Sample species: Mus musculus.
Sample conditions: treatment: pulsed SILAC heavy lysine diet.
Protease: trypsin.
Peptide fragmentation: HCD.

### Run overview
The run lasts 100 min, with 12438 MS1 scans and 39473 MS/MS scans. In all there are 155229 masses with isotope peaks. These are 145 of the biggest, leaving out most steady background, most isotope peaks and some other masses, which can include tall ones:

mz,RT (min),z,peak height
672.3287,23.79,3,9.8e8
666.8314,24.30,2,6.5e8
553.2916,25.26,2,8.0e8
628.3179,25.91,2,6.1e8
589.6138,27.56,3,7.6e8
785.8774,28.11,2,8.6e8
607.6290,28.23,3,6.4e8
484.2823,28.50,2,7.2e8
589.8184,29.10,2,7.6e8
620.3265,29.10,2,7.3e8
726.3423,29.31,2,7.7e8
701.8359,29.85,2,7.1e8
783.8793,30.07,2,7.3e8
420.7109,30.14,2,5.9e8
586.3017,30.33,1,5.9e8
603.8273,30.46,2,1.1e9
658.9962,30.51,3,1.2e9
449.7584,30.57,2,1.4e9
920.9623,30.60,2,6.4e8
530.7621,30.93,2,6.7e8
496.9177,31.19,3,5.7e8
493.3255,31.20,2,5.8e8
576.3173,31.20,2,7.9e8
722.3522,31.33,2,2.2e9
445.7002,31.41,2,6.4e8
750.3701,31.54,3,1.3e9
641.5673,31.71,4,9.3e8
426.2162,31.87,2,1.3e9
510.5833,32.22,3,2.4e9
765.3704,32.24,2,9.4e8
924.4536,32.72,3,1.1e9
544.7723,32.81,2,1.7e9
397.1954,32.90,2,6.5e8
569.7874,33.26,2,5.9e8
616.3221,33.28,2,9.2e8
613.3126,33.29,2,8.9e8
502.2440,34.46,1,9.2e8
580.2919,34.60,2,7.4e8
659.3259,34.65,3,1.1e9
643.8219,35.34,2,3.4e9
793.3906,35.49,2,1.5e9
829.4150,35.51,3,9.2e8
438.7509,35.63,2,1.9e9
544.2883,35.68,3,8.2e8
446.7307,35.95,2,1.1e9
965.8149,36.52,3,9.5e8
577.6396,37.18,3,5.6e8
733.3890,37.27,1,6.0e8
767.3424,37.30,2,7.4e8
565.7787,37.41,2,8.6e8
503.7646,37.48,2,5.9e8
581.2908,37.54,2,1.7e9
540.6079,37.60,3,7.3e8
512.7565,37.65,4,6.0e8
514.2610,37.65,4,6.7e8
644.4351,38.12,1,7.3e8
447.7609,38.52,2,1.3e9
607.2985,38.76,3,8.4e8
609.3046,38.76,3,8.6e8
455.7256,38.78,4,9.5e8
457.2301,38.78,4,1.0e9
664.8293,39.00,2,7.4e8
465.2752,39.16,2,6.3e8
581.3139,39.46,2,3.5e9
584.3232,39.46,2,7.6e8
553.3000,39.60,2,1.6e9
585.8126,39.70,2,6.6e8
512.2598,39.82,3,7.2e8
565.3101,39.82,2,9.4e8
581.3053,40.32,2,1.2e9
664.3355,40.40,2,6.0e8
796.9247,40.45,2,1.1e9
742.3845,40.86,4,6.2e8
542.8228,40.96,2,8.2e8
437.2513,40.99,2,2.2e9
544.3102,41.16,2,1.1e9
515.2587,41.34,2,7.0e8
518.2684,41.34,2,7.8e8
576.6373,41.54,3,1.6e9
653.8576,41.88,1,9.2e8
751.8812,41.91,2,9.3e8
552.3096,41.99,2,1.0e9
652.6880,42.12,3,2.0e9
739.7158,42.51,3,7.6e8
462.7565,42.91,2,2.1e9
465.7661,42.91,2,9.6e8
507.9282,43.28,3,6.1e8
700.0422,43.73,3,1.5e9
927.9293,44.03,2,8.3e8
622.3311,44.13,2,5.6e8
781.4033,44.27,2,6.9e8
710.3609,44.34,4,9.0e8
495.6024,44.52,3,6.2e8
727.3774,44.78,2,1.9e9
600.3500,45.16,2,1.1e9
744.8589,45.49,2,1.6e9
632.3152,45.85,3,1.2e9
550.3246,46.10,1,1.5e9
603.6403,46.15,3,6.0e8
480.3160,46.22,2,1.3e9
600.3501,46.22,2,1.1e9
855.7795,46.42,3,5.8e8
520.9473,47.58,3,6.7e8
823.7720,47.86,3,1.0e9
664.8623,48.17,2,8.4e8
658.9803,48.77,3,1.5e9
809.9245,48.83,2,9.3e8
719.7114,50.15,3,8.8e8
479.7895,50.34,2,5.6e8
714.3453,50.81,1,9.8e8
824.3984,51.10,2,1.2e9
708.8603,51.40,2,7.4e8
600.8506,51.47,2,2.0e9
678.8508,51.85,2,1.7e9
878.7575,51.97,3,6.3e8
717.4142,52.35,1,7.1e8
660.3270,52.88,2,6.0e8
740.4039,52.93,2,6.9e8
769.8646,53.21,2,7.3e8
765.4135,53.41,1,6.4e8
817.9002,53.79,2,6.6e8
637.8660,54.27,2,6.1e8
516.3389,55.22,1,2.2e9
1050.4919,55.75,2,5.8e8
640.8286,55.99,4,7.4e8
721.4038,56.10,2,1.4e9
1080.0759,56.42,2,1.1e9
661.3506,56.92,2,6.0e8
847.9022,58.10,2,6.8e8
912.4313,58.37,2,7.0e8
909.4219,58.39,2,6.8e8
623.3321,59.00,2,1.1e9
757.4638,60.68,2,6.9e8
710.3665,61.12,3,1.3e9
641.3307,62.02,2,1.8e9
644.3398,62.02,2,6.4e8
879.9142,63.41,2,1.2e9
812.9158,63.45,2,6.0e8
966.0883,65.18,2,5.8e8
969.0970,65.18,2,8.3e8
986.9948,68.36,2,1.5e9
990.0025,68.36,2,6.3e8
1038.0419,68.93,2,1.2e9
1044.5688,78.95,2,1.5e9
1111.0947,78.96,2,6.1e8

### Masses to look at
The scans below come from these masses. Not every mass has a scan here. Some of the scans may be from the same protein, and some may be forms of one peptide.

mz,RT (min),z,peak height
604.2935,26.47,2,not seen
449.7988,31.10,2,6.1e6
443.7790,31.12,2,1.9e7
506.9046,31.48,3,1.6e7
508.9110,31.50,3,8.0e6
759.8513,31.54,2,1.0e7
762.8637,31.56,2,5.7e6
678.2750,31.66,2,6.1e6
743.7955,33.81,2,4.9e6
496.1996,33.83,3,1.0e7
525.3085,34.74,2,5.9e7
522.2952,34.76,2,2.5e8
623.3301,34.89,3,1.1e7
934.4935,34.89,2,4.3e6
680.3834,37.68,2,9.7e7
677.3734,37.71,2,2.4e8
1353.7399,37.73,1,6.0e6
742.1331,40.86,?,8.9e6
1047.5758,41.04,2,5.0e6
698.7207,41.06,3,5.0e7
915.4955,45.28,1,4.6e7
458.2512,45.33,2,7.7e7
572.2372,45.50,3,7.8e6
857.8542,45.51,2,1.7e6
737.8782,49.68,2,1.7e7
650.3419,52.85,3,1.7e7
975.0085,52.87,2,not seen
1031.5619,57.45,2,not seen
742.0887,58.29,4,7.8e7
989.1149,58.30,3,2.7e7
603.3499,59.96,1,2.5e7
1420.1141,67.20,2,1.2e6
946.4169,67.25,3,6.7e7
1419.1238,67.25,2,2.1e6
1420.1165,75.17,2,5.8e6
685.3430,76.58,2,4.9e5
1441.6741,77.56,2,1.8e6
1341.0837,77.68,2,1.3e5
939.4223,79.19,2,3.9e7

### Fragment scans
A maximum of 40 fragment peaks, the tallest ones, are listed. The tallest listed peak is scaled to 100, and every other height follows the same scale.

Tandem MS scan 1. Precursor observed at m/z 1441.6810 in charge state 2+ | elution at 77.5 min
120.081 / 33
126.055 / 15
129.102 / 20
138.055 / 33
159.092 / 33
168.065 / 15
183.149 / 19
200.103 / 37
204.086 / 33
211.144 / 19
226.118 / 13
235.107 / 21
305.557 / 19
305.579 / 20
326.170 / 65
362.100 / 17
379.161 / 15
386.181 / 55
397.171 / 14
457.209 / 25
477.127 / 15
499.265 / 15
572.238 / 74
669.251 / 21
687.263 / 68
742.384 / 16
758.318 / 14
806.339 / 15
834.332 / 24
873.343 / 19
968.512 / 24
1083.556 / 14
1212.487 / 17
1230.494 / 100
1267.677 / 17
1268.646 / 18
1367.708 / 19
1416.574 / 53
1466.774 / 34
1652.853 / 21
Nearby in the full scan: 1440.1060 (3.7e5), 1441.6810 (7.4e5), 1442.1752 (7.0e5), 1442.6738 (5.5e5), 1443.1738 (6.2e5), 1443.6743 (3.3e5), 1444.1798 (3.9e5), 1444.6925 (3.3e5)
Top candidate: AQWLKDNNLGGAVVWPLDMDDFSGSF (highly likely, 90%)
Peak labels: imm. F (120.08); imm. W (159.09); int. PL-CO (183.15); b2 (200.10); int. PL (211.14); y2-H2O (235.11); int. PLD (326.17); int. DMD (362.10); y4-H2O (379.16); b3 (386.18); y4 (397.17); int. PLDM (457.21); int. DMDD (477.13); b4 (499.27); int. PLDMD (572.24); int. PLDMDD (687.26); b6 (742.38); b9 (1083.56); y11-H2O (1212.49); y11 (1230.49); b12 (1268.65); b13 (1367.71); y12 (1416.57); b14 (1466.77); b15 (1652.85)

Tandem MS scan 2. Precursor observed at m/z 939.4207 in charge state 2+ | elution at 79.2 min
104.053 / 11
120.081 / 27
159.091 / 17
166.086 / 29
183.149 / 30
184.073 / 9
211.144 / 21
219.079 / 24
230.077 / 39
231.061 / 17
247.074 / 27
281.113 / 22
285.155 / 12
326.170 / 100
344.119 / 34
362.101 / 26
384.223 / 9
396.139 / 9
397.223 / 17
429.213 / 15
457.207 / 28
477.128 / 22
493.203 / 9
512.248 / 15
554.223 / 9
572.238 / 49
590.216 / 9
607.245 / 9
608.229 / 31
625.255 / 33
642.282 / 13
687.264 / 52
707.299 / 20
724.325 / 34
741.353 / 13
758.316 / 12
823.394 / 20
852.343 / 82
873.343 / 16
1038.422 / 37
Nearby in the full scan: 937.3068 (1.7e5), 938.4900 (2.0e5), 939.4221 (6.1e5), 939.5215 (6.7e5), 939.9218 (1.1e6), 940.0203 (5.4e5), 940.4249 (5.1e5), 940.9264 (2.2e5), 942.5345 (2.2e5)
Top candidate: DNNLGGAVVWPLDMDDF (almost certain, 98%)
Peak labels: imm. M (104.05); imm. F (120.08); imm. W (159.09); y1 (166.09); int. PL-CO (183.15); int. PL (211.14); int. DM-CO (219.08); b2 (230.08); int. DD (231.06); int. DM (247.07); y2 (281.11); int. NLG (285.16); int. PLD (326.17); b3 (344.12); int. DMD (362.10); y3 (396.14); int. WPL (397.22); b4 (457.21); int. DMDD (477.13); int. WPLD (512.25); b6-NH3 (554.22); int. PLDMD (572.24); b7-NH3 (625.26); b7 (642.28); int. PLDMDD (687.26); b8-NH3 (724.33); b8 (741.35); b9-NH3 (823.39); y7 (852.34); y8 (1038.42)

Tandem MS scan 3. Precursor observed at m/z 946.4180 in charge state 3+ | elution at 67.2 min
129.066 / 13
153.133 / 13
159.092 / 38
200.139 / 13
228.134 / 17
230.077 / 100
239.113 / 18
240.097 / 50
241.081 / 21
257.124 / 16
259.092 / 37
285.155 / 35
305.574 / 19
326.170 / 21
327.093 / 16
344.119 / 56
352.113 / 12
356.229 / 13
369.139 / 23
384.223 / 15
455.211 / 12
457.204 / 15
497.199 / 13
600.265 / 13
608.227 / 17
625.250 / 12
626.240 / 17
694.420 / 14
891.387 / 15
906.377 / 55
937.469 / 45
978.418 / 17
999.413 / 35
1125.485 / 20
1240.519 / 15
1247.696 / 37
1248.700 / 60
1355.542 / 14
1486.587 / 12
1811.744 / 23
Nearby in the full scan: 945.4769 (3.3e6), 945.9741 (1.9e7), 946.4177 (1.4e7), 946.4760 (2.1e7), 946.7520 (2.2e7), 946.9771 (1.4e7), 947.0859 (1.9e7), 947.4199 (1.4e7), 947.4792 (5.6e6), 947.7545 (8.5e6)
Against scan 2, this peptide measures about 959.41 Da heavier. The peaks in common include that scan's b2, b3 and b4. Shifted by that mass: that scan's y1 to 1125.49 (y9 here), y2 to 1240.52 (y10 here), y3 to 1355.54 (y11 here), y7 to 1811.74 (y15 here).
Top candidate: DNNLGGAVVWPLDMDDFSGSFC[+57.0215]HQR (almost certain, 99%)
Peak labels: int. GA (129.07); imm. W (159.09); int. NL-CO (200.14); int. NL (228.13); b2 (230.08); int. NLG (285.16); int. PLD (326.17); b3-NH3 (327.09); b3 (344.12); b4 (457.20); b5-NH3 (497.20); y4 (600.27); b7-NH3 (625.25); y7 (891.39); y15^2 (906.38); y8 (978.42); y16^2 (999.41); y9 (1125.49); y10 (1240.52); y11 (1355.54); y12 (1486.59); y15 (1811.74)

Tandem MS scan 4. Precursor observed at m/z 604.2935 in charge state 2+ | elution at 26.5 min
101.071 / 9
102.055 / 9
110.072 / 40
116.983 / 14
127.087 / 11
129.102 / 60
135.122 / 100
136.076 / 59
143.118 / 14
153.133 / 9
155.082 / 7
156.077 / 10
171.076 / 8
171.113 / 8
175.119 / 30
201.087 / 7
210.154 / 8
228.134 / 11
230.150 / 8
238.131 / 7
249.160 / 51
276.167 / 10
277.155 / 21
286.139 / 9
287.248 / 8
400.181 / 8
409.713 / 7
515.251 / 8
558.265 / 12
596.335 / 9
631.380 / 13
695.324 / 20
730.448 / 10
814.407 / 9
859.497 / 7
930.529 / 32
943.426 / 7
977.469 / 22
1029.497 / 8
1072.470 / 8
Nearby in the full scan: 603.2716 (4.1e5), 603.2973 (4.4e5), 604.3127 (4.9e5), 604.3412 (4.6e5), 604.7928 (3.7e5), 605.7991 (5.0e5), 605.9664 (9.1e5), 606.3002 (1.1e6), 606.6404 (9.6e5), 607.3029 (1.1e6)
Top candidate: GDLNIHSASC[+57.0215]K[+6.0201] (more likely than not, 80%); alternatively something else (less likely, 20%)
Peak labels: imm. H (110.07); y1-H2O (135.12); y1 (153.13); b3 (286.14); b4 (400.18); y5 (558.27); y6 (695.32)

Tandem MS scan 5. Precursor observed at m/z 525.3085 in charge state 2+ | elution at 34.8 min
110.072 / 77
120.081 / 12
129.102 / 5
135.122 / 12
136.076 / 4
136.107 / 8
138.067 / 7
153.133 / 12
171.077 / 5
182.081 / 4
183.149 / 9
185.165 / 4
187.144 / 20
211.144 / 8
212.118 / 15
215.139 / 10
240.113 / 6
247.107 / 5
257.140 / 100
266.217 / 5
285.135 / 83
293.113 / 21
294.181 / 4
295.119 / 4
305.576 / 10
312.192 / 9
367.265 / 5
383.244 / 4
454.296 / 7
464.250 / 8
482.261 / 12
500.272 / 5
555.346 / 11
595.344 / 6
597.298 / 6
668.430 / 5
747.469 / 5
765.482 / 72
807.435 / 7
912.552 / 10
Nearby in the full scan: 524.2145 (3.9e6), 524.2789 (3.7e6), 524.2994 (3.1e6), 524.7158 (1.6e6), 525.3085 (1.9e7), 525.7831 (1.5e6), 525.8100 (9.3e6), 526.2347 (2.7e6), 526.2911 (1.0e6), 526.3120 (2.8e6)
Top candidate: HFPLTSTLK[+6.0201] (almost certain, 99%)
Peak labels: imm. H (110.07); imm. F (120.08); y1-H2O (135.12); y1-NH3 (136.11); y1 (153.13); int. PL-CO (183.15); int. LT-CO (187.14); int. PL (211.14); int. LT (215.14); a2 (257.14); y2 (266.22); b2 (285.14); int. PLT-H2O (294.18); int. PLT (312.19); y3 (367.27); y7^2 (383.24); y4 (454.30); int. PLTST (500.27); y5 (555.35); y6 (668.43); y7-H2O (747.47); y7 (765.48); y8 (912.55)

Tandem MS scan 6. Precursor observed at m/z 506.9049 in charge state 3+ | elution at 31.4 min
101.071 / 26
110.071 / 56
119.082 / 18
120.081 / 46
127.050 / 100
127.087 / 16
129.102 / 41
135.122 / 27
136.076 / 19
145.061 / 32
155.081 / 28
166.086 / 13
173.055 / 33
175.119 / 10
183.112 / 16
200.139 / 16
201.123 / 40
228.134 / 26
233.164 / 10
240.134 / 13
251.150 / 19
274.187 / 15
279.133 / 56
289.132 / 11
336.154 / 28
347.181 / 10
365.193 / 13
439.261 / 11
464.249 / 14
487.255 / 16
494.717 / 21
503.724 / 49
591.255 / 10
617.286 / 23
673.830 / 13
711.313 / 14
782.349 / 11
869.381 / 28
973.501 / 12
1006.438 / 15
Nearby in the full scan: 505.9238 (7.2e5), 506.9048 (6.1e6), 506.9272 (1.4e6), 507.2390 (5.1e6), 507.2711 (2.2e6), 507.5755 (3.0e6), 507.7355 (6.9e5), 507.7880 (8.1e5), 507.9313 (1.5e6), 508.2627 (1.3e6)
Top candidate: GDLNIHSASC[+57.0215]KGPY (almost certain, 99%)
Peak labels: imm. H (110.07); int. GP-CO (127.09); imm. Y (136.08); a2 (145.06); int. GP (155.08); b2 (173.06); int. LN-CO (200.14); int. LN (228.13); int. IH (251.15); y2 (279.13); int. C[+57.0215]K (289.13); y3 (336.15); int. NIH (365.19); y4 (464.25); y9-H2O^2 (494.72); y9^2 (503.72); y11^2 (617.29); y12^2 (673.83); y6 (711.31); y7 (782.35); y8 (869.38); y9 (1006.44)

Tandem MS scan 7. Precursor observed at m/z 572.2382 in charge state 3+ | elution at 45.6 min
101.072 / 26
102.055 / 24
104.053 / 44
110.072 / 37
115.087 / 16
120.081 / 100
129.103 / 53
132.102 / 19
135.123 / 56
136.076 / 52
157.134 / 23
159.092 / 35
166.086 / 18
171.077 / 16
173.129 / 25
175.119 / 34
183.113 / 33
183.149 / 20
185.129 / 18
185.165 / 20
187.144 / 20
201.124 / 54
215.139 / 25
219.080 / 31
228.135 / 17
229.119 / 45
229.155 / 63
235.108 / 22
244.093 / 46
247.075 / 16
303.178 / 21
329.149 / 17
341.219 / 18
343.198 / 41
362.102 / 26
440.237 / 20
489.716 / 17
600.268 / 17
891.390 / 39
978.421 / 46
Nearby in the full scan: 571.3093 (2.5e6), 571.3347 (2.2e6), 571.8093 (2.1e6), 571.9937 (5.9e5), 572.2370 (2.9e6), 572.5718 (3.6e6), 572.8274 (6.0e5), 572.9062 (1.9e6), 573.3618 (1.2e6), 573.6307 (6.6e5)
Relative to scan 3, this peptide measures about 1122.54 Da lighter. Shared peaks include that scan's y4, y7 and y8.
Top candidate: LDMDDFSGSFC[+57.0215]HQR (almost certain, 99%)
Peak labels: imm. Q (101.07); imm. M (104.05); imm. H (110.07); imm. F (120.08); y1 (175.12); a2 (201.12); b2 (229.12); y2 (303.18); int. DMD (362.10); y3 (440.24); y8^2 (489.72); y4 (600.27); y7 (891.39); y8 (978.42)

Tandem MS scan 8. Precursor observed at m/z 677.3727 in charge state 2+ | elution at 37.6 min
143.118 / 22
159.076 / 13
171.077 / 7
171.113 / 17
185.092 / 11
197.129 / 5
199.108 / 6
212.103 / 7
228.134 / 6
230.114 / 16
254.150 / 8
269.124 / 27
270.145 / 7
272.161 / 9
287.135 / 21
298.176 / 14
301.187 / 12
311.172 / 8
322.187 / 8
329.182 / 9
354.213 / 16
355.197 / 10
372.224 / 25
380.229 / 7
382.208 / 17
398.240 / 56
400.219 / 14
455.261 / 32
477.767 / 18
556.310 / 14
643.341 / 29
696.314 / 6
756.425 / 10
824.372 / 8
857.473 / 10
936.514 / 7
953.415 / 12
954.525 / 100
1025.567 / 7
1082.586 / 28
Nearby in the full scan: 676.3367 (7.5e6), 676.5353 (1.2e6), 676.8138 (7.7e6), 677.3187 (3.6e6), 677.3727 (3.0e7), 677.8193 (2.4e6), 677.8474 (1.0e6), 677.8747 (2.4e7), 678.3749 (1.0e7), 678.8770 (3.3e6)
Top candidate: TGIGAPTISTGPPGK (almost certain, 99%)
Peak labels: int. GI-CO (143.12); b2 (159.08); int. GI (171.11); int. PT (199.11); int. GIG (228.13); b3-H2O (254.15); int. APT (270.15); b3 (272.16); y3 (301.19); b4-H2O (311.17); b4 (329.18); a5 (372.22); y4-H2O (380.23); b5-H2O (382.21); y4 (398.24); b5 (400.22); y5 (455.26); y10^2 (477.77); y6 (556.31); y7 (643.34); y8 (756.43); y9 (857.47); y10-H2O (936.51); y10 (954.53); y11 (1025.57); y12 (1082.59)

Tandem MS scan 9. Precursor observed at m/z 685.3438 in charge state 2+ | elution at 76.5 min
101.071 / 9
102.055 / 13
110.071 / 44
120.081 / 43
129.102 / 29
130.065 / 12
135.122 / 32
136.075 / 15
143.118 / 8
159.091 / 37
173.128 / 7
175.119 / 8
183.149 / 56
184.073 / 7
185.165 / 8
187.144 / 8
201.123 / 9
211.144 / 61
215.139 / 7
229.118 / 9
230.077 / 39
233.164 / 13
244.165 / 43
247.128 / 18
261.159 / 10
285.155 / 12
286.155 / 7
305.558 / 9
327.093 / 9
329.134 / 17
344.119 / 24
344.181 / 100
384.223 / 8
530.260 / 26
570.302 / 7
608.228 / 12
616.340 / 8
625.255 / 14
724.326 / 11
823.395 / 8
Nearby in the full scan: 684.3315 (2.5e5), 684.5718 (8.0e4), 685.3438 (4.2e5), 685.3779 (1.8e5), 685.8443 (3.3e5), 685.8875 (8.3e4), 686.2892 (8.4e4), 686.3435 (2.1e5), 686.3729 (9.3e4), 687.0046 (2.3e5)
Relative to scan 2, the neutral mass is about 508.15 Da lighter. Recurring here: scan 2's b2 and b3. Shifted by that mass: scan 2's y7 to 344.18 (y3 here), y8 to 530.26 (y4 here).
Top candidate: DNNLGGAVVWPLD (more likely than not, 75%); alternatively something else (less likely, 25%)
Peak labels: imm. W (159.09); y2-H2O (229.12); b2 (230.08); y2 (247.13); int. NLG (285.16); b3-NH3 (327.09); b3 (344.12); y3 (344.18); y4 (530.26); b7-NH3 (625.26); b8-NH3 (724.33); b9-NH3 (823.40)

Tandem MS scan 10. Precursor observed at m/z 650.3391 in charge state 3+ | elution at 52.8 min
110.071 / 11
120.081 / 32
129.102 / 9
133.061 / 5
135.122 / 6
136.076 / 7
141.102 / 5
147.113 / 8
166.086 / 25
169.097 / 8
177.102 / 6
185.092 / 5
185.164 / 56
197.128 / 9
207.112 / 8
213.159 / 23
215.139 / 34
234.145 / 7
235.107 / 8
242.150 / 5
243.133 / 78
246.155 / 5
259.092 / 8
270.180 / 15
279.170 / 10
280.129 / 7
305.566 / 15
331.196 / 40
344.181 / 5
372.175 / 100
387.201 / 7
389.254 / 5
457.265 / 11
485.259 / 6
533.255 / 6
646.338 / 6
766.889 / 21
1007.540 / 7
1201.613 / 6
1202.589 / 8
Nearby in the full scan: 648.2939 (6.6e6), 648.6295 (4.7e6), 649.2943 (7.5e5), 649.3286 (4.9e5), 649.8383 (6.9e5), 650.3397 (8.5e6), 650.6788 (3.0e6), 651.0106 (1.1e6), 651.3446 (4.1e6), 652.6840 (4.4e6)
Top candidate: IVGFPAYGHTFILSDPSK (highly likely, 90%)
Peak labels: imm. H (110.07); imm. F (120.08); y1-H2O (129.10); imm. Y (136.08); y1 (147.11); a2 (185.16); b2 (213.16); y2 (234.15); b3 (270.18); y3 (331.20); y5 (533.26); y6 (646.34); y14^2 (766.89); y9 (1007.54); y11 (1201.61)

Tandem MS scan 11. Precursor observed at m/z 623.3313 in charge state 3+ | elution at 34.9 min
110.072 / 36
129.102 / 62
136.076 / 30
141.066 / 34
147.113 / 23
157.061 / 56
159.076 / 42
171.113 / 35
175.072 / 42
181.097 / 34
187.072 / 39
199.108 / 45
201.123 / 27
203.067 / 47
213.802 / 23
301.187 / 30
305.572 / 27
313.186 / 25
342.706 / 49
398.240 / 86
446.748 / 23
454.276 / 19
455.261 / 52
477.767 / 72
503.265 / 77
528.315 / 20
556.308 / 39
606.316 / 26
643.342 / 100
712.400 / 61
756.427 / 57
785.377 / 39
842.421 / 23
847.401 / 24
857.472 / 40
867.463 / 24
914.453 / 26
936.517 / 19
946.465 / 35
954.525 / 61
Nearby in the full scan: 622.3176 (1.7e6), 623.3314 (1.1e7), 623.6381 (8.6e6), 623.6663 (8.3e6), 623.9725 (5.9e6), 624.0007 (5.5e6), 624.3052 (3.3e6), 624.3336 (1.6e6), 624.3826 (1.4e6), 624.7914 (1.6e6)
Compared with scan 8, the neutral mass is about 514.24 Da heavier. Recurring here: scan 8's y4, y5, y6, y7, y8, y9, y10 and y10^2. Shifted by that mass: that scan's b5 to 914.45 (b10 here).
Top candidate: SDPSKTGIGAPTISTGPPGK (almost certain, 99%)
Peak labels: y1-H2O (129.10); int. TG-H2O (141.07); y1 (147.11); int. TG (159.08); int. GI (171.11); a2 (175.07); int. PT-H2O (181.10); int. PT (199.11); int. IS (201.12); b2 (203.07); y3 (301.19); int. PSK (313.19); y4 (398.24); y5 (455.26); y10^2 (477.77); y6 (556.31); y7 (643.34); y8 (756.43); y9 (857.47); b10 (914.45); y10-H2O (936.52); y10 (954.53)

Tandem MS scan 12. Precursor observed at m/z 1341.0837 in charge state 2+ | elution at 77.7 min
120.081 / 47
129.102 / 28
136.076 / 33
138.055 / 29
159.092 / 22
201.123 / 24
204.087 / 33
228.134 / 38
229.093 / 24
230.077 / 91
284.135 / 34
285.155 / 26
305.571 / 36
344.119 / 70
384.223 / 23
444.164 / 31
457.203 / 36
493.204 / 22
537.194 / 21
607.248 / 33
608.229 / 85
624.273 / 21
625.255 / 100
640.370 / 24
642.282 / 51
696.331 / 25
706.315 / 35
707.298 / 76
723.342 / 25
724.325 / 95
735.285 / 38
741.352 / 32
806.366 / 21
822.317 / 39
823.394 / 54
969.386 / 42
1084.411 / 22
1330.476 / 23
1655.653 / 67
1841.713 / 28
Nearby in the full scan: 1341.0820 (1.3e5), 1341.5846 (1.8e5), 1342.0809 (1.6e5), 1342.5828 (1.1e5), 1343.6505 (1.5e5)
Against scan 3, the neutral mass is about 156.08 Da lighter. The peaks in common include scan 3's b2, b3 and b4. Shifted by that mass: scan 3's y9 to 969.39 (y8 here), y15 to 1655.65 (y14 here).
Top candidate: DNNLGGAVVWPLDMDDFSGSFC[+57.0215]HQ (highly likely, 90%)
Peak labels: imm. F (120.08); imm. W (159.09); int. NL (228.13); int. NN (229.09); b2 (230.08); y2 (284.14); int. NLG (285.16); b3 (344.12); y3 (444.16); b4 (457.20); b7-H2O (624.27); b7-NH3 (625.26); b7 (642.28); b8-H2O (723.34); b8-NH3 (724.33); y6 (735.29); b8 (741.35); y7 (822.32); b9-NH3 (823.39); y8 (969.39); y9 (1084.41); y11 (1330.48); y14 (1655.65); y15 (1841.71)

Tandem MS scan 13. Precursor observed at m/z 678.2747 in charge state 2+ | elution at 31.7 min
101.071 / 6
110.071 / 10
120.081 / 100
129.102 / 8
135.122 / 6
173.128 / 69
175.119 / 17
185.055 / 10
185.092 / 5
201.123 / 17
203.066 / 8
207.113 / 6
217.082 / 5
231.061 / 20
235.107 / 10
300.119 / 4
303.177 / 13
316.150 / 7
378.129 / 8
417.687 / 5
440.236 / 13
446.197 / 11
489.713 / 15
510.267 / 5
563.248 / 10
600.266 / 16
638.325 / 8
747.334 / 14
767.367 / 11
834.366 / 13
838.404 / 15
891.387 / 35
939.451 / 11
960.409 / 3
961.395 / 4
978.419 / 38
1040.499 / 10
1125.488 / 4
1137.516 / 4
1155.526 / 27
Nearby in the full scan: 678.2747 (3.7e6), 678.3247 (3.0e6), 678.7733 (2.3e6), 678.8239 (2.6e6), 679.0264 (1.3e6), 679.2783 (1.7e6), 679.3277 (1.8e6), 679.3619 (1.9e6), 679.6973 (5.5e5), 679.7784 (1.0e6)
Compared with scan 7, the neutral mass is about 359.16 Da lighter. Shared peaks include scan 7's y1, y2, y3, y4, y7, y8 and y8^2.
Top candidate: DDFSGSFC[+57.0215]HQR (almost certain, 99%)
Peak labels: imm. Q (101.07); imm. H (110.07); imm. F (120.08); y1 (175.12); a2 (203.07); int. FS-CO (207.11); b2 (231.06); int. FS (235.11); y2 (303.18); b3 (378.13); y6^2 (417.69); y3 (440.24); y7^2 (446.20); y8^2 (489.71); y9^2 (563.25); y4 (600.27); y5 (747.33); y6 (834.37); y7 (891.39); y8-H2O (960.41); y8-NH3 (961.40); y8 (978.42); y9 (1125.49)

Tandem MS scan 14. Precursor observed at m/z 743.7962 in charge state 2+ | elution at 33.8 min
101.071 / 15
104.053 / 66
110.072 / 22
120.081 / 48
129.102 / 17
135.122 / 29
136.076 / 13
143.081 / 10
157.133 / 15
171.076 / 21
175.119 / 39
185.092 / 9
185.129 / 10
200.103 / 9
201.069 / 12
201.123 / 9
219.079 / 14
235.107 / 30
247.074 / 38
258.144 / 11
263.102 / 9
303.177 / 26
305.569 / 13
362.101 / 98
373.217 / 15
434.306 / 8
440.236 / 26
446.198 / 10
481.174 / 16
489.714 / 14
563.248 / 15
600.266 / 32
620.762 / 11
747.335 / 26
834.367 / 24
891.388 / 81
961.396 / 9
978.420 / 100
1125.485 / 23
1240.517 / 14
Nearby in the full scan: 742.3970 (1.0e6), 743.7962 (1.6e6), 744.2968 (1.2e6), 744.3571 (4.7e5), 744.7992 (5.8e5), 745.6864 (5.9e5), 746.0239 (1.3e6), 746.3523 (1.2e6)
Against scan 13, this peptide measures about 131.04 Da heavier. The peaks in common include scan 13's y5, y6, y7, y7^2, y8, y8^2, y9 and y9^2. Moved by the same mass: that scan's b2 to 362.10 (b3 here).
Top candidate: MDDFSGSFC[+57.0215]HQR (almost certain, 99%)
Peak labels: imm. Q (101.07); imm. M (104.05); imm. H (110.07); imm. F (120.08); y1 (175.12); a2 (219.08); int. FS (235.11); b2 (247.07); int. DF (263.10); y2 (303.18); b3 (362.10); y3 (440.24); y7^2 (446.20); y8^2 (489.71); y9^2 (563.25); y4 (600.27); y10^2 (620.76); y5 (747.34); y6 (834.37); y7 (891.39); y8-NH3 (961.40); y8 (978.42); y9 (1125.49); y10 (1240.52)

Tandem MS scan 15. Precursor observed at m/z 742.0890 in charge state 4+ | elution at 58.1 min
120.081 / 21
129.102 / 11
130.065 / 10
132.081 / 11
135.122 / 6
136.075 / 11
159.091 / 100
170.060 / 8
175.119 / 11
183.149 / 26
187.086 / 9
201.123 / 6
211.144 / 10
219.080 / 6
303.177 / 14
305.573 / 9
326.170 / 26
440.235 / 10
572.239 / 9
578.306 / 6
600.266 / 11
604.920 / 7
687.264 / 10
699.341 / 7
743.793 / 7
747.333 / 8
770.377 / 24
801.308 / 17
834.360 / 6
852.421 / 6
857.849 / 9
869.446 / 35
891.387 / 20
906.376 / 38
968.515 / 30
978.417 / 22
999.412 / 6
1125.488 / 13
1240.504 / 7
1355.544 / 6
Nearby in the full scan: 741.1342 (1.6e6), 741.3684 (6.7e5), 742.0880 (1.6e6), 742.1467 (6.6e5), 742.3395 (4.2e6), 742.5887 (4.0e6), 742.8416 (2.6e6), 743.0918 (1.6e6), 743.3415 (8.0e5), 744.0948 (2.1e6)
Against scan 3, the neutral mass is about 128.09 Da heavier. Recurring here: that scan's y4, y7, y8, y9, y10, y11, y15^2 and y16^2.
Top candidate: KDNNLGGAVVWPLDMDDFSGSFC[+57.0215]HQR (almost certain, 99%)
Peak labels: imm. F (120.08); imm. W (159.09); y1 (175.12); int. PL-CO (183.15); int. PL (211.14); y2 (303.18); int. PLD (326.17); y3 (440.24); y14^3 (572.24); y4 (600.27); int. PLDMDD (687.26); b7 (699.34); y12^2 (743.79); y5 (747.33); b8 (770.38); y13^2 (801.31); y6 (834.36); b9-NH3 (852.42); y14^2 (857.85); b9 (869.45); y7 (891.39); y15^2 (906.38); b10 (968.52); y8 (978.42); y16^2 (999.41); y9 (1125.49); y10 (1240.50); y11 (1355.54)

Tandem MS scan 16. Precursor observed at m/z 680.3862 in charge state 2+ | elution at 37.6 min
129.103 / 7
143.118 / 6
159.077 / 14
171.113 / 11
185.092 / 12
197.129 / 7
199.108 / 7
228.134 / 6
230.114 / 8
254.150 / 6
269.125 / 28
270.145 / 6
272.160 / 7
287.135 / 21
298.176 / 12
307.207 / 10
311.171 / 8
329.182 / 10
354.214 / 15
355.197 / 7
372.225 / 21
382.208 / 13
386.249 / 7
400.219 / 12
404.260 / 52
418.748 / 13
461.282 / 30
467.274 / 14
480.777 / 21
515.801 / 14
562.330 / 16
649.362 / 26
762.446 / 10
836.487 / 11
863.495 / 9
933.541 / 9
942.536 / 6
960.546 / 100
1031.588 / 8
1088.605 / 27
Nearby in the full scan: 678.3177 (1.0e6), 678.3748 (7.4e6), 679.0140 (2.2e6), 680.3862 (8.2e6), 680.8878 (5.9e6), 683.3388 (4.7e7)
Compared with scan 8, this peptide measures about 6.03 Da heavier. Shared peaks include scan 8's b2, b3, b4 and b5. Moved by the same mass: that scan's y3 to 307.21, y4 to 404.26, y5 to 461.28, y6 to 562.33, y7 to 649.36.
Top candidate: TGIGAPTISTGPPGK[+6.0201] (almost certain, 99%)
Peak labels: int. GI-CO (143.12); b2 (159.08); int. GI (171.11); int. PT (199.11); int. GIG (228.13); b3-H2O (254.15); int. APT (270.15); b3 (272.16); y3 (307.21); b4-H2O (311.17); b4 (329.18); a5 (372.23); b5-H2O (382.21); y4-H2O (386.25); b5 (400.22); y4 (404.26); y5 (461.28); y10^2 (480.78); y6 (562.33); y7 (649.36); y8 (762.45); y9 (863.50); y10-H2O (942.54); y10 (960.55); y11 (1031.59); y12 (1088.61)

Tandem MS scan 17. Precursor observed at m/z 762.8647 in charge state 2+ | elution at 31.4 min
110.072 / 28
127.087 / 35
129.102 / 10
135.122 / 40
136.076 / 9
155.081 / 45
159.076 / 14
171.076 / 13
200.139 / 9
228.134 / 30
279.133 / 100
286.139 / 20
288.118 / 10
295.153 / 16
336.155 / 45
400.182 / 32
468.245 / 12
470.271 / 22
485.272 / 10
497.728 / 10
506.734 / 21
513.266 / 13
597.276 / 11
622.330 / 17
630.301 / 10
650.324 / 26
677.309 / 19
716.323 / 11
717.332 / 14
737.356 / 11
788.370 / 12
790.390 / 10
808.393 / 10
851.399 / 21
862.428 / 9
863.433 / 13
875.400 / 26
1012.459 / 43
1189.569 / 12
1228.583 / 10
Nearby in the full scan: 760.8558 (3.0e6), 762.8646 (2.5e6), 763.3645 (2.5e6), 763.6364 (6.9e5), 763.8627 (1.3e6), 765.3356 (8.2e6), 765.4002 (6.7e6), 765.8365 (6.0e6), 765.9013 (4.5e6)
Against scan 6, this peptide measures about 6.02 Da heavier. The peaks in common include scan 6's y2 and y3. Moved by the same mass: that scan's y4 to 470.27, y6 to 717.33, y7 to 788.37, y8 to 875.40, y9 to 1012.46.
Top candidate: GDLNIHSASC[+57.0215]K[+6.0201]GPY (almost certain, 99%)
Peak labels: imm. H (110.07); int. GP-CO (127.09); imm. Y (136.08); int. GP (155.08); int. SA (159.08); int. LN-CO (200.14); int. LN (228.13); y2 (279.13); b3 (286.14); int. C[+57.0215]K[+6.0201] (295.15); y3 (336.16); b4 (400.18); y4 (470.27); a5 (485.27); y9-H2O^2 (497.73); y9^2 (506.73); b5 (513.27); a6 (622.33); y5 (630.30); b6 (650.32); y6 (717.33); b7 (737.36); y7 (788.37); b8-H2O (790.39); b8 (808.39); y8 (875.40); y9 (1012.46); b11 (1189.57); b12-H2O (1228.58)

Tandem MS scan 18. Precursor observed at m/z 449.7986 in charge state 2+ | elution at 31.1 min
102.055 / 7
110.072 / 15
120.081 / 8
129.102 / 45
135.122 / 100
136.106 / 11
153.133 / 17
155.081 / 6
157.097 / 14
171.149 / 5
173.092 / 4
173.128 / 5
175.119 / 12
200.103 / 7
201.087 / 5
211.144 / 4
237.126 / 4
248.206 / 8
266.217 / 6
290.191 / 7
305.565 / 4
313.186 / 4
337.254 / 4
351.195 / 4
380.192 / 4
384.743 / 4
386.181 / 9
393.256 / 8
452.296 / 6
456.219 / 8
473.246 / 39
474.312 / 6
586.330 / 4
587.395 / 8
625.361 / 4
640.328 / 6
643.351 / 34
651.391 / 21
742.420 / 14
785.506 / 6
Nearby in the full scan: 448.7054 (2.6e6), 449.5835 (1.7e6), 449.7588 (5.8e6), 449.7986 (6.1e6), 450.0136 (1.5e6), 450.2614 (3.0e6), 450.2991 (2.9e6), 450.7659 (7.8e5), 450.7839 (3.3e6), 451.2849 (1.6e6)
Top candidate: LK[+6.0201]AQWLK[+6.0201] (more likely than not, 75%); alternatively IK[+6.0201]AQWLK[+6.0201] (less likely, 20%)
Peak labels (first sequence): y1-H2O (135.12); y1-NH3 (136.11); y1 (153.13); b2 (248.21); y2 (266.22); y6-NH3^2 (384.74); y6^2 (393.26); y3 (452.30); y5 (651.39); y6 (785.51)

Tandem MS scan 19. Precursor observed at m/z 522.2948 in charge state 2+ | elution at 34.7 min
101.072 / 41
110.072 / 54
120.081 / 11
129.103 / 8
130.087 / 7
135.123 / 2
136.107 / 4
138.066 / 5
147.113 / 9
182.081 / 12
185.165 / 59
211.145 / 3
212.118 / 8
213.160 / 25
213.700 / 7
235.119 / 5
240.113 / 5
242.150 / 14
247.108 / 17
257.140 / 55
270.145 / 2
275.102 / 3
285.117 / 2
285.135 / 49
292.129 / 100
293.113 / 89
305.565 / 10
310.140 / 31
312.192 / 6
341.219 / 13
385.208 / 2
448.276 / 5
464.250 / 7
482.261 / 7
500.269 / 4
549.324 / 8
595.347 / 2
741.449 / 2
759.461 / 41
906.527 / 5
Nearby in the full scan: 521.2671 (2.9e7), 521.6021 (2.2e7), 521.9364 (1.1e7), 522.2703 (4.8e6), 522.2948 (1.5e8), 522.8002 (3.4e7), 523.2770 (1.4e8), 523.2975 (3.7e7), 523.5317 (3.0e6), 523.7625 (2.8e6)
Compared with scan 5, the neutral mass is about 6.03 Da lighter. Shared peaks include that scan's b2. Moved by the same mass: that scan's y4 to 448.28, y5 to 549.32, y7 to 759.46, y8 to 906.53.
Top candidate: HFPLTSTLK (highly likely, 90%)
Peak labels: imm. H (110.07); imm. F (120.08); y1-H2O (129.10); y1-NH3 (130.09); y1 (147.11); a2 (257.14); b2 (285.14); int. PLT (312.19); y4 (448.28); int. PLTST (500.27); y5 (549.32); y7-H2O (741.45); y7 (759.46); y8 (906.53)

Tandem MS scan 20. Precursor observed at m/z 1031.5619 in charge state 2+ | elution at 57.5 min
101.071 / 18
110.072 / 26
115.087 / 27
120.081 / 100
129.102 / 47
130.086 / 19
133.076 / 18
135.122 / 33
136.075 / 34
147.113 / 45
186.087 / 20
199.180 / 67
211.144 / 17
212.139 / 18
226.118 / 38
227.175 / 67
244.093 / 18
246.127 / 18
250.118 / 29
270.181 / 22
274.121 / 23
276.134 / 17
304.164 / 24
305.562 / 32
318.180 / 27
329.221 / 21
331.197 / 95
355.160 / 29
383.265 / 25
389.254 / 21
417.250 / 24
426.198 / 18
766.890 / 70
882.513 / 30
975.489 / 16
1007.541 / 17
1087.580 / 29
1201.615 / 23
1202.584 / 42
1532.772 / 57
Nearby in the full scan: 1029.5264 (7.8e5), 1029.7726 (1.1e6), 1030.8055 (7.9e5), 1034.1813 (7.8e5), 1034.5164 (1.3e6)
Against scan 10, the neutral mass is about 113.11 Da heavier. Shared peaks include scan 10's y1, y3, y9, y11 and y14^2.
Top candidate: LIVGFPAYGHTFILSDPSK (highly likely, 90%)
Peak labels: imm. H (110.07); imm. F (120.08); y1-H2O (129.10); y1-NH3 (130.09); imm. Y (136.08); y1 (147.11); a2 (199.18); b2 (227.18); int. IVG (270.18); int. VGF (304.16); y3 (331.20); b4 (383.27); int. IVGF (417.25); y14^2 (766.89); y9 (1007.54); y11 (1201.62); y14 (1532.77)

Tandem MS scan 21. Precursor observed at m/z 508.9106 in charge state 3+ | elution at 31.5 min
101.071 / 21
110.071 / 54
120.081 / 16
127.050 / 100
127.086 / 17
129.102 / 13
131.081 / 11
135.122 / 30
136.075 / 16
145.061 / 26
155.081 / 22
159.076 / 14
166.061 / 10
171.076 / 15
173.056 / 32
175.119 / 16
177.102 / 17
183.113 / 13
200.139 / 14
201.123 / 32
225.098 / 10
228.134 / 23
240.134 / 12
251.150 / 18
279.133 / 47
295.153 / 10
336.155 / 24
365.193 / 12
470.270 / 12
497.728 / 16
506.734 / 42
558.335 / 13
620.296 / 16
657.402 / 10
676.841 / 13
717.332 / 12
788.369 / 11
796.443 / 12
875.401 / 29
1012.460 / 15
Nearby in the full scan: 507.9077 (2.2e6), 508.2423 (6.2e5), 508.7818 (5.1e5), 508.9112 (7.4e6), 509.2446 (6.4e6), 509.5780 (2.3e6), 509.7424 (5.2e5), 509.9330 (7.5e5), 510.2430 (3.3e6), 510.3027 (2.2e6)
Same neutral mass as scan 17, in a different charge state and at about the same time. Recurring here: scan 17's y2, y3, y4, y6, y7, y8, y9 and y9^2.
Top candidate: GDLNIHSASC[+57.0215]K[+6.0201]GPY (almost certain, 99%)
Peak labels: imm. H (110.07); int. GP-CO (127.09); int. SA-CO (131.08); imm. Y (136.08); a2 (145.06); int. GP (155.08); int. SA (159.08); b2 (173.06); int. LN-CO (200.14); int. HS (225.10); int. LN (228.13); int. IH (251.15); y2 (279.13); int. C[+57.0215]K[+6.0201] (295.15); y3 (336.16); int. NIH (365.19); y4 (470.27); y9-H2O^2 (497.73); y9^2 (506.73); y11^2 (620.30); y12^2 (676.84); y6 (717.33); y7 (788.37); y8 (875.40); y9 (1012.46)

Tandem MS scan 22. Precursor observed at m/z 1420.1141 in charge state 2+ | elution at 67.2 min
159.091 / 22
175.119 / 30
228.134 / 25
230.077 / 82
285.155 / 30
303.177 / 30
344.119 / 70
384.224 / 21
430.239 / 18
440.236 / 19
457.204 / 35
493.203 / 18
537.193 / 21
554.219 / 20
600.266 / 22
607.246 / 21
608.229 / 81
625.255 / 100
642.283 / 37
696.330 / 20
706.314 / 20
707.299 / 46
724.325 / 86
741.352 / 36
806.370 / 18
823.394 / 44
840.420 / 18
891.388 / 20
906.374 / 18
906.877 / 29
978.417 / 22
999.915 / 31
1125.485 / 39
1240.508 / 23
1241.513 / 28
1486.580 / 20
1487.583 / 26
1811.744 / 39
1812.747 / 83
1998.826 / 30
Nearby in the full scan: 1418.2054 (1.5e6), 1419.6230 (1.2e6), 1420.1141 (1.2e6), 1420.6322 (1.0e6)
Top candidate: DNNLGGAVVWPLDMDDFSGSFC[+57.0215]HQR isolated at M+2 (highly likely, 90%)
Peak labels: imm. W (159.09); y1 (175.12); int. NL (228.13); b2 (230.08); int. NLG (285.16); y2 (303.18); b3 (344.12); y3 (440.24); b4 (457.20); b6-NH3 (554.22); y4 (600.27); b7-NH3 (625.26); b7 (642.28); b8-NH3 (724.33); b8 (741.35); b9-NH3 (823.39); b9 (840.42); y7 (891.39); y15^2 (906.37); y15^2 13C (906.88); y8 (978.42); y9 (1125.49); y10 (1240.51); y10 13C (1241.51); y12 (1486.58); y12 13C (1487.58); y15 (1811.74); y15 13C (1812.75)

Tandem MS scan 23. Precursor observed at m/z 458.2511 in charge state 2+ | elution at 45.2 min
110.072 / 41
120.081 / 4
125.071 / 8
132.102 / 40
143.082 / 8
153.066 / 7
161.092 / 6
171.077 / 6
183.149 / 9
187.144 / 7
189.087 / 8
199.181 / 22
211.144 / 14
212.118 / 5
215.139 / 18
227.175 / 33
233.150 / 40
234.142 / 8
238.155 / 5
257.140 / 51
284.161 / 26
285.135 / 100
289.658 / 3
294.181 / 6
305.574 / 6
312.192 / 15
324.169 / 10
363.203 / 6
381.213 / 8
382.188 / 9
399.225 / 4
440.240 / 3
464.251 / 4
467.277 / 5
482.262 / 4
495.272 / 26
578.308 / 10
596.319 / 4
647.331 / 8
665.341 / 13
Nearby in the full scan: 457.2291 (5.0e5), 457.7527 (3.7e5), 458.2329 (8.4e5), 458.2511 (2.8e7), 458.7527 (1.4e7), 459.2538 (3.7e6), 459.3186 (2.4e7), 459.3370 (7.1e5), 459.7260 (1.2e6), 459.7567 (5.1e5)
Against scan 5, this peptide measures about 134.11 Da lighter. Recurring here: that scan's b2. Moved by the same mass: that scan's y2 to 132.10 (y1 here), y3 to 233.15 (y2 here).
Top candidate: HFPLTSTL (almost certain, 99%)
Peak labels: imm. H (110.07); imm. F (120.08); y1 (132.10); int. TS-CO (161.09); int. TS-H2O (171.08); int. PL-CO (183.15); int. TS (189.09); int. PL (211.14); y2-H2O (215.14); y2 (233.15); a2 (257.14); b2 (285.14); b5-H2O^2 (289.66); int. PLT-H2O (294.18); int. PLT (312.19); b3 (382.19); int. PLTS (399.23); a4 (467.28); b4 (495.27); b5-H2O (578.31); b5 (596.32); b6-H2O (665.34)

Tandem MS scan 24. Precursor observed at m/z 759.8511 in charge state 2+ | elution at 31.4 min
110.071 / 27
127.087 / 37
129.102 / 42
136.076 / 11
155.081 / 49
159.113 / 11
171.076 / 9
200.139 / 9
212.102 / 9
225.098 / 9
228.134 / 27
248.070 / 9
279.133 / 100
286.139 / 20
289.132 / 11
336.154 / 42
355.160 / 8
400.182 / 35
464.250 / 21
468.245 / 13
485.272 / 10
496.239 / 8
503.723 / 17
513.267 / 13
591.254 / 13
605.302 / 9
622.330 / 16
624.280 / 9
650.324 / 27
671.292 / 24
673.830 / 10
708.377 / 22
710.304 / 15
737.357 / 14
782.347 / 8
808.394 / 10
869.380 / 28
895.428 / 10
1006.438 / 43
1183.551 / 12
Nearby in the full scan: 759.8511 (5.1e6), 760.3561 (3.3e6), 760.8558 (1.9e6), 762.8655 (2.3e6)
The same neutral mass as scan 6, at another charge and at about the same time. Recurring here: scan 6's y2, y3, y4, y7, y8, y9, y9^2 and y12^2.
Top candidate: GDLNIHSASC[+57.0215]KGPY (almost certain, 99%)
Peak labels: imm. H (110.07); int. GP-CO (127.09); imm. Y (136.08); int. GP (155.08); int. LN-CO (200.14); int. HS (225.10); int. LN (228.13); int. SC[+57.0215] (248.07); y2 (279.13); b3 (286.14); int. C[+57.0215]K (289.13); y3 (336.15); b4 (400.18); y4 (464.25); a5 (485.27); b5-NH3 (496.24); y9^2 (503.72); b5 (513.27); a6 (622.33); y5 (624.28); b6 (650.32); y12^2 (673.83); b7 (737.36); y7 (782.35); b8 (808.39); y8 (869.38); b9 (895.43); y9 (1006.44); b11 (1183.55)

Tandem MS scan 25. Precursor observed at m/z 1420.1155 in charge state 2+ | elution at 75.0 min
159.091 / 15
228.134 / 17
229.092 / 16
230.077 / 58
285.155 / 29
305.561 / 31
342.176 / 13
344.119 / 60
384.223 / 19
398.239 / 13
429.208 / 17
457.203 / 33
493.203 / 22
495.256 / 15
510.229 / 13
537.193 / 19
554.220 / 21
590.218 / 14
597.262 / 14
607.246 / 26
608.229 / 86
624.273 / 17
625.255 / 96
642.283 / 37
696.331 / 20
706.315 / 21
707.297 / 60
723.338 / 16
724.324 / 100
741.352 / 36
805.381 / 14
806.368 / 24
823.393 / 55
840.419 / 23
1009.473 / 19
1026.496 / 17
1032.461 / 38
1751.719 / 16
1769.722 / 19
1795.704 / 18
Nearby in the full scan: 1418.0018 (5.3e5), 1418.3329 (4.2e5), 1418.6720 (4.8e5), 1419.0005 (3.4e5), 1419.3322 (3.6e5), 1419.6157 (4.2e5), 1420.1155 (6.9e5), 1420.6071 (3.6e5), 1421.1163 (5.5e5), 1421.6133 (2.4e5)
Top candidate: DNNLGGAVVWPLDMDDFSGSFC[+57.0215]HQ[+0.9840]R isolated at M+1 (more likely than not, 75%); alternatively DNNLGGAVVWPLDMDDFSGSFC[+57.0215]HQR isolated at M+2 (less likely, 15%)
Peak labels (first sequence): imm. W (159.09); int. NL (228.13); int. NN (229.09); b2 (230.08); int. NLG (285.16); int. NNL (342.18); b3 (344.12); a4 (429.21); b4 (457.20); b6-NH3 (554.22); b7-H2O (624.27); b7-NH3 (625.26); b7 (642.28); b8-H2O (723.34); b8-NH3 (724.32); b8 (741.35); b9-NH3 (823.39); b9 (840.42); b10-NH3 (1009.47); b10 (1026.50); y15-NH3 (1795.70)

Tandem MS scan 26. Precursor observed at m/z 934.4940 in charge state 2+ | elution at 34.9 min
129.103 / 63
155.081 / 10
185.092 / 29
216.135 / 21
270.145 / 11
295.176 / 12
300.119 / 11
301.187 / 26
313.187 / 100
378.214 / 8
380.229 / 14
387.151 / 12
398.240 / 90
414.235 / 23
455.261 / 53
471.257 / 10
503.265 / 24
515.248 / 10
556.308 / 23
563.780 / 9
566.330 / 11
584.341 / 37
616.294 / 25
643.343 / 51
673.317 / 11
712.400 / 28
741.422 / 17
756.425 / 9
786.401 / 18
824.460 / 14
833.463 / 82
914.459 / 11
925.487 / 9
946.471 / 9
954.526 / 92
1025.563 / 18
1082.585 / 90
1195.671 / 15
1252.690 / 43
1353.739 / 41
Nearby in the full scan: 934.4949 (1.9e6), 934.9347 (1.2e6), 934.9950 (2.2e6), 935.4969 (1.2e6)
Same neutral mass as scan 11, in a different charge state and at about the same time. The peaks in common include scan 11's b10, y3, y4, y5, y6, y7, y8 and y10.
Top candidate: SDPSKTGIGAPTISTGPPGK (almost certain, 99%)
Peak labels: y1-H2O (129.10); int. GP (155.08); int. PS (185.09); int. SK (216.14); int. APT (270.15); int. PSK-H2O (295.18); b3 (300.12); y3 (301.19); int. PSK (313.19); y4-H2O (380.23); b4 (387.15); y4 (398.24); int. PSKT (414.24); y5 (455.26); int. PSKTG (471.26); b5 (515.25); y6 (556.31); int. PSKTGI (584.34); b6 (616.29); y7 (643.34); b7 (673.32); y16^2 (741.42); y8 (756.43); b8 (786.40); y18-H2O^2 (824.46); y18^2 (833.46); b10 (914.46); precursor-H2O^2 (925.49); y10 (954.53); y11 (1025.56); y12 (1082.59); y13 (1195.67); y14 (1252.69); y15 (1353.74)

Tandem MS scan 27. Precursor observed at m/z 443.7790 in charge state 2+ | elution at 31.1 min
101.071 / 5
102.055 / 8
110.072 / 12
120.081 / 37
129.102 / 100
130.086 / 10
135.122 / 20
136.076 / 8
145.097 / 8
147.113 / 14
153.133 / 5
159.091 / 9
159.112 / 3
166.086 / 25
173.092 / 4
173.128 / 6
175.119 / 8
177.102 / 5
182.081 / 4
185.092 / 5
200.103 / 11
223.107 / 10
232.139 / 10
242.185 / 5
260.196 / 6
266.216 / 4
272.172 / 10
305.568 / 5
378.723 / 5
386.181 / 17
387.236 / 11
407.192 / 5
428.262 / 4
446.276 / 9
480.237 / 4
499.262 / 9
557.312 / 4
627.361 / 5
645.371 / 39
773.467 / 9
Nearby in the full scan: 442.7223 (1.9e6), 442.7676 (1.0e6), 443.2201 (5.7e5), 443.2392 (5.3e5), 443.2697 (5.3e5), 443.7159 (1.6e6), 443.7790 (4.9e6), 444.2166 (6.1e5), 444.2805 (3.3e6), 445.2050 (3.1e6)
Top candidate: LKAQWLK (highly likely, 90%); alternatively IKAQWLK (less likely, 5%)
Peak labels (first sequence): imm. Q (101.07); y1-H2O (129.10); y1-NH3 (130.09); y1 (147.11); imm. W (159.09); b2 (242.19); y2 (260.20); y6-NH3^2 (378.72); int. AQW (386.18); y6^2 (387.24); y3-H2O (428.26); y3 (446.28); int. AQWL (499.26); y4-NH3 (557.31); b5 (627.36); y5 (645.37); y6 (773.47)

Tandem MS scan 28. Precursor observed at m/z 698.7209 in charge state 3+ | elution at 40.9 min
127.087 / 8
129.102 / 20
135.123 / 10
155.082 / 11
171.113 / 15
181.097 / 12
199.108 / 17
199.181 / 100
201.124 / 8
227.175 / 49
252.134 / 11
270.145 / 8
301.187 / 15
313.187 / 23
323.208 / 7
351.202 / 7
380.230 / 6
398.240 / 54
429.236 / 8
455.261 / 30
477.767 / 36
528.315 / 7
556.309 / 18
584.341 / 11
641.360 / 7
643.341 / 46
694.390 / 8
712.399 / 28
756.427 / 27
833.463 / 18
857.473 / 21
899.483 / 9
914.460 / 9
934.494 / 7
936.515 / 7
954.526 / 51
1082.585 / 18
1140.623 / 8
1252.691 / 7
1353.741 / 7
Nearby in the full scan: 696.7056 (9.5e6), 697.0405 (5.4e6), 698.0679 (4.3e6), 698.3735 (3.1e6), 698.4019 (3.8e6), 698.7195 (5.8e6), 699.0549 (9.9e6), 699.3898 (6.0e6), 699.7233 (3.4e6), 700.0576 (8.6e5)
Relative to scan 26, the neutral mass is about 226.17 Da heavier. Recurring here: scan 26's y6, y7, y8, y10, y12, y14, y15 and y18^2. Shifted by that mass: scan 26's b7 to 899.48 (b9 here), b10 to 1140.62 (b12 here).
Top candidate: ILSDPSKTGIGAPTISTGPPGK (almost certain, 99%)
Peak labels: int. GP-CO (127.09); y1-H2O (129.10); int. GP (155.08); int. GI (171.11); int. PT-H2O (181.10); int. PT (199.11); a2 (199.18); int. LS (201.12); b2 (227.18); int. GPP (252.13); y6-NH3^2 (270.15); y3 (301.19); int. PSK (313.19); y4-H2O (380.23); y4 (398.24); b4 (429.24); y5 (455.26); y10^2 (477.77); y6 (556.31); int. PSKTGI (584.34); y7 (643.34); y8 (756.43); y18^2 (833.46); y9 (857.47); b9 (899.48); y20^2 (934.49); y10-H2O (936.52); y10 (954.53); y12 (1082.59); b12 (1140.62); y14 (1252.69); y15 (1353.74)

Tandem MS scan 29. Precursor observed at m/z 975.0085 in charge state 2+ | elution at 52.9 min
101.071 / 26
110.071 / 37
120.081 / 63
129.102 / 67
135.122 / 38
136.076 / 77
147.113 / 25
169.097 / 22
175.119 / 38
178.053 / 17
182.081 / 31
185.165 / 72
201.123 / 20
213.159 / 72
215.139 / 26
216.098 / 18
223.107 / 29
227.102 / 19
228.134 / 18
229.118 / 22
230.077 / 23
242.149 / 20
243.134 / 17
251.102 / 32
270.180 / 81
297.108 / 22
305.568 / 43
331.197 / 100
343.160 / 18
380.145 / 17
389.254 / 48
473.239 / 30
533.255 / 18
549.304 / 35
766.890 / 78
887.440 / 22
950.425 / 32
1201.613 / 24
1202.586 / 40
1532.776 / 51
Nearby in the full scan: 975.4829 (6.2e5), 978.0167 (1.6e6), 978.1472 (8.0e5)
Same neutral mass as scan 10, in a different charge state and at about the same time. Shared peaks include that scan's b2, b3, y1, y3, y5, y11 and y14^2.
Top candidate: IVGFPAYGHTFILSDPSK (highly likely, 85%); alternatively something else (less likely, 15%)
Peak labels: imm. H (110.07); imm. F (120.08); y1-H2O (129.10); imm. Y (136.08); y1 (147.11); int. PA (169.10); a2 (185.17); int. LS (201.12); b2 (213.16); b3 (270.18); y3 (331.20); y5 (533.26); y14^2 (766.89); y11 (1201.61); y14 (1532.78)

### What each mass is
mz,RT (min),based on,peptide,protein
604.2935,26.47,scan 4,GDLNIHSASC[+57.0215]K[+6.0201] (uncertain),"Chil3, if the peptide is right"
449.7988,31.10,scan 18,LK[+6.0201]AQWLK[+6.0201] (I or L uncertain),Chil3 (or a close relative)
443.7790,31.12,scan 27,LKAQWLK,Chil3 (or a close relative)
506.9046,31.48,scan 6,GDLNIHSASC[+57.0215]KGPY,Chil3
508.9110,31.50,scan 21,GDLNIHSASC[+57.0215]K[+6.0201]GPY,Chil3
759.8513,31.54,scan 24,GDLNIHSASC[+57.0215]KGPY,Chil3
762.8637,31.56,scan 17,GDLNIHSASC[+57.0215]K[+6.0201]GPY,Chil3
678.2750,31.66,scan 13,DDFSGSFC[+57.0215]HQR,Chil3
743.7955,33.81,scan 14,MDDFSGSFC[+57.0215]HQR,Chil3
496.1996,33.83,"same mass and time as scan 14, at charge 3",MDDFSGSFC[+57.0215]HQR,Chil3
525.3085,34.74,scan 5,HFPLTSTLK[+6.0201],Chil3
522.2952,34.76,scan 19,HFPLTSTLK,Chil3
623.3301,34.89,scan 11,SDPSKTGIGAPTISTGPPGK,Chil3
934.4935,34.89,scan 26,SDPSKTGIGAPTISTGPPGK,Chil3
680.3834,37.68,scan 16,TGIGAPTISTGPPGK[+6.0201],Chil3
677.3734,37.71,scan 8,TGIGAPTISTGPPGK,Chil3
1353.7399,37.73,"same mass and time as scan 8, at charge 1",TGIGAPTISTGPPGK,Chil3
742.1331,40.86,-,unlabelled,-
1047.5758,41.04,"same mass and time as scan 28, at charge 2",ILSDPSKTGIGAPTISTGPPGK,Chil3
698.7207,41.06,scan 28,ILSDPSKTGIGAPTISTGPPGK,Chil3
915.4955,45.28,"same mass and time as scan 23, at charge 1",HFPLTSTL,Chil3
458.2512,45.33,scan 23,HFPLTSTL,Chil3
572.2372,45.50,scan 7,LDMDDFSGSFC[+57.0215]HQR,Chil3
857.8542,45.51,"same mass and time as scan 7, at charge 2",LDMDDFSGSFC[+57.0215]HQR,Chil3
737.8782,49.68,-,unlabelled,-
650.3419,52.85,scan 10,IVGFPAYGHTFILSDPSK,Chil3 (or a close relative)
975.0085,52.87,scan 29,IVGFPAYGHTFILSDPSK,Chil3 (or a close relative)
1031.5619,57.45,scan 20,LIVGFPAYGHTFILSDPSK,Chil3 (or a close relative)
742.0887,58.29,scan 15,KDNNLGGAVVWPLDMDDFSGSFC[+57.0215]HQR,Chil3
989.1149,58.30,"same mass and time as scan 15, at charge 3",KDNNLGGAVVWPLDMDDFSGSFC[+57.0215]HQR,Chil3
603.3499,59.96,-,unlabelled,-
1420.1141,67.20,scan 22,DNNLGGAVVWPLDMDDFSGSFC[+57.0215]HQR isolated at M+2,Chil3
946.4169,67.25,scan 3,DNNLGGAVVWPLDMDDFSGSFC[+57.0215]HQR,Chil3
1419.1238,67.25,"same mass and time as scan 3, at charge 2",DNNLGGAVVWPLDMDDFSGSFC[+57.0215]HQR,Chil3
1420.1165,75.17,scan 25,DNNLGGAVVWPLDMDDFSGSFC[+57.0215]HQ[+0.9840]R isolated at M+1 (uncertain),Chil3
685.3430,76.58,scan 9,DNNLGGAVVWPLD (uncertain),"Chil3 (or a close relative), if the peptide is right"
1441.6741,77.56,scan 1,AQWLKDNNLGGAVVWPLDMDDFSGSF,Chil3 (or a close relative)
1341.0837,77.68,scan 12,DNNLGGAVVWPLDMDDFSGSFC[+57.0215]HQ,Chil3 (or a close relative)
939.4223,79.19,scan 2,DNNLGGAVVWPLDMDDF,Chil3 (or a close relative)

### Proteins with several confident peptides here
- Scans 1, 2, 3, 5, 6, 7, 8, 10, 11, 12, 13, 14, 15, 16, 17, 18, 19, 20, 21, 22, 23, 24, 25, 26, 27, 28 and 29: 17 peptides of Chitinase-like protein 3 (Chil3, O35744). These scans cover residues 260-293 and 344-398 of its 398 residues. 6 of the peptides could also come from a close relative. Scans 4 and 9 may belong here too.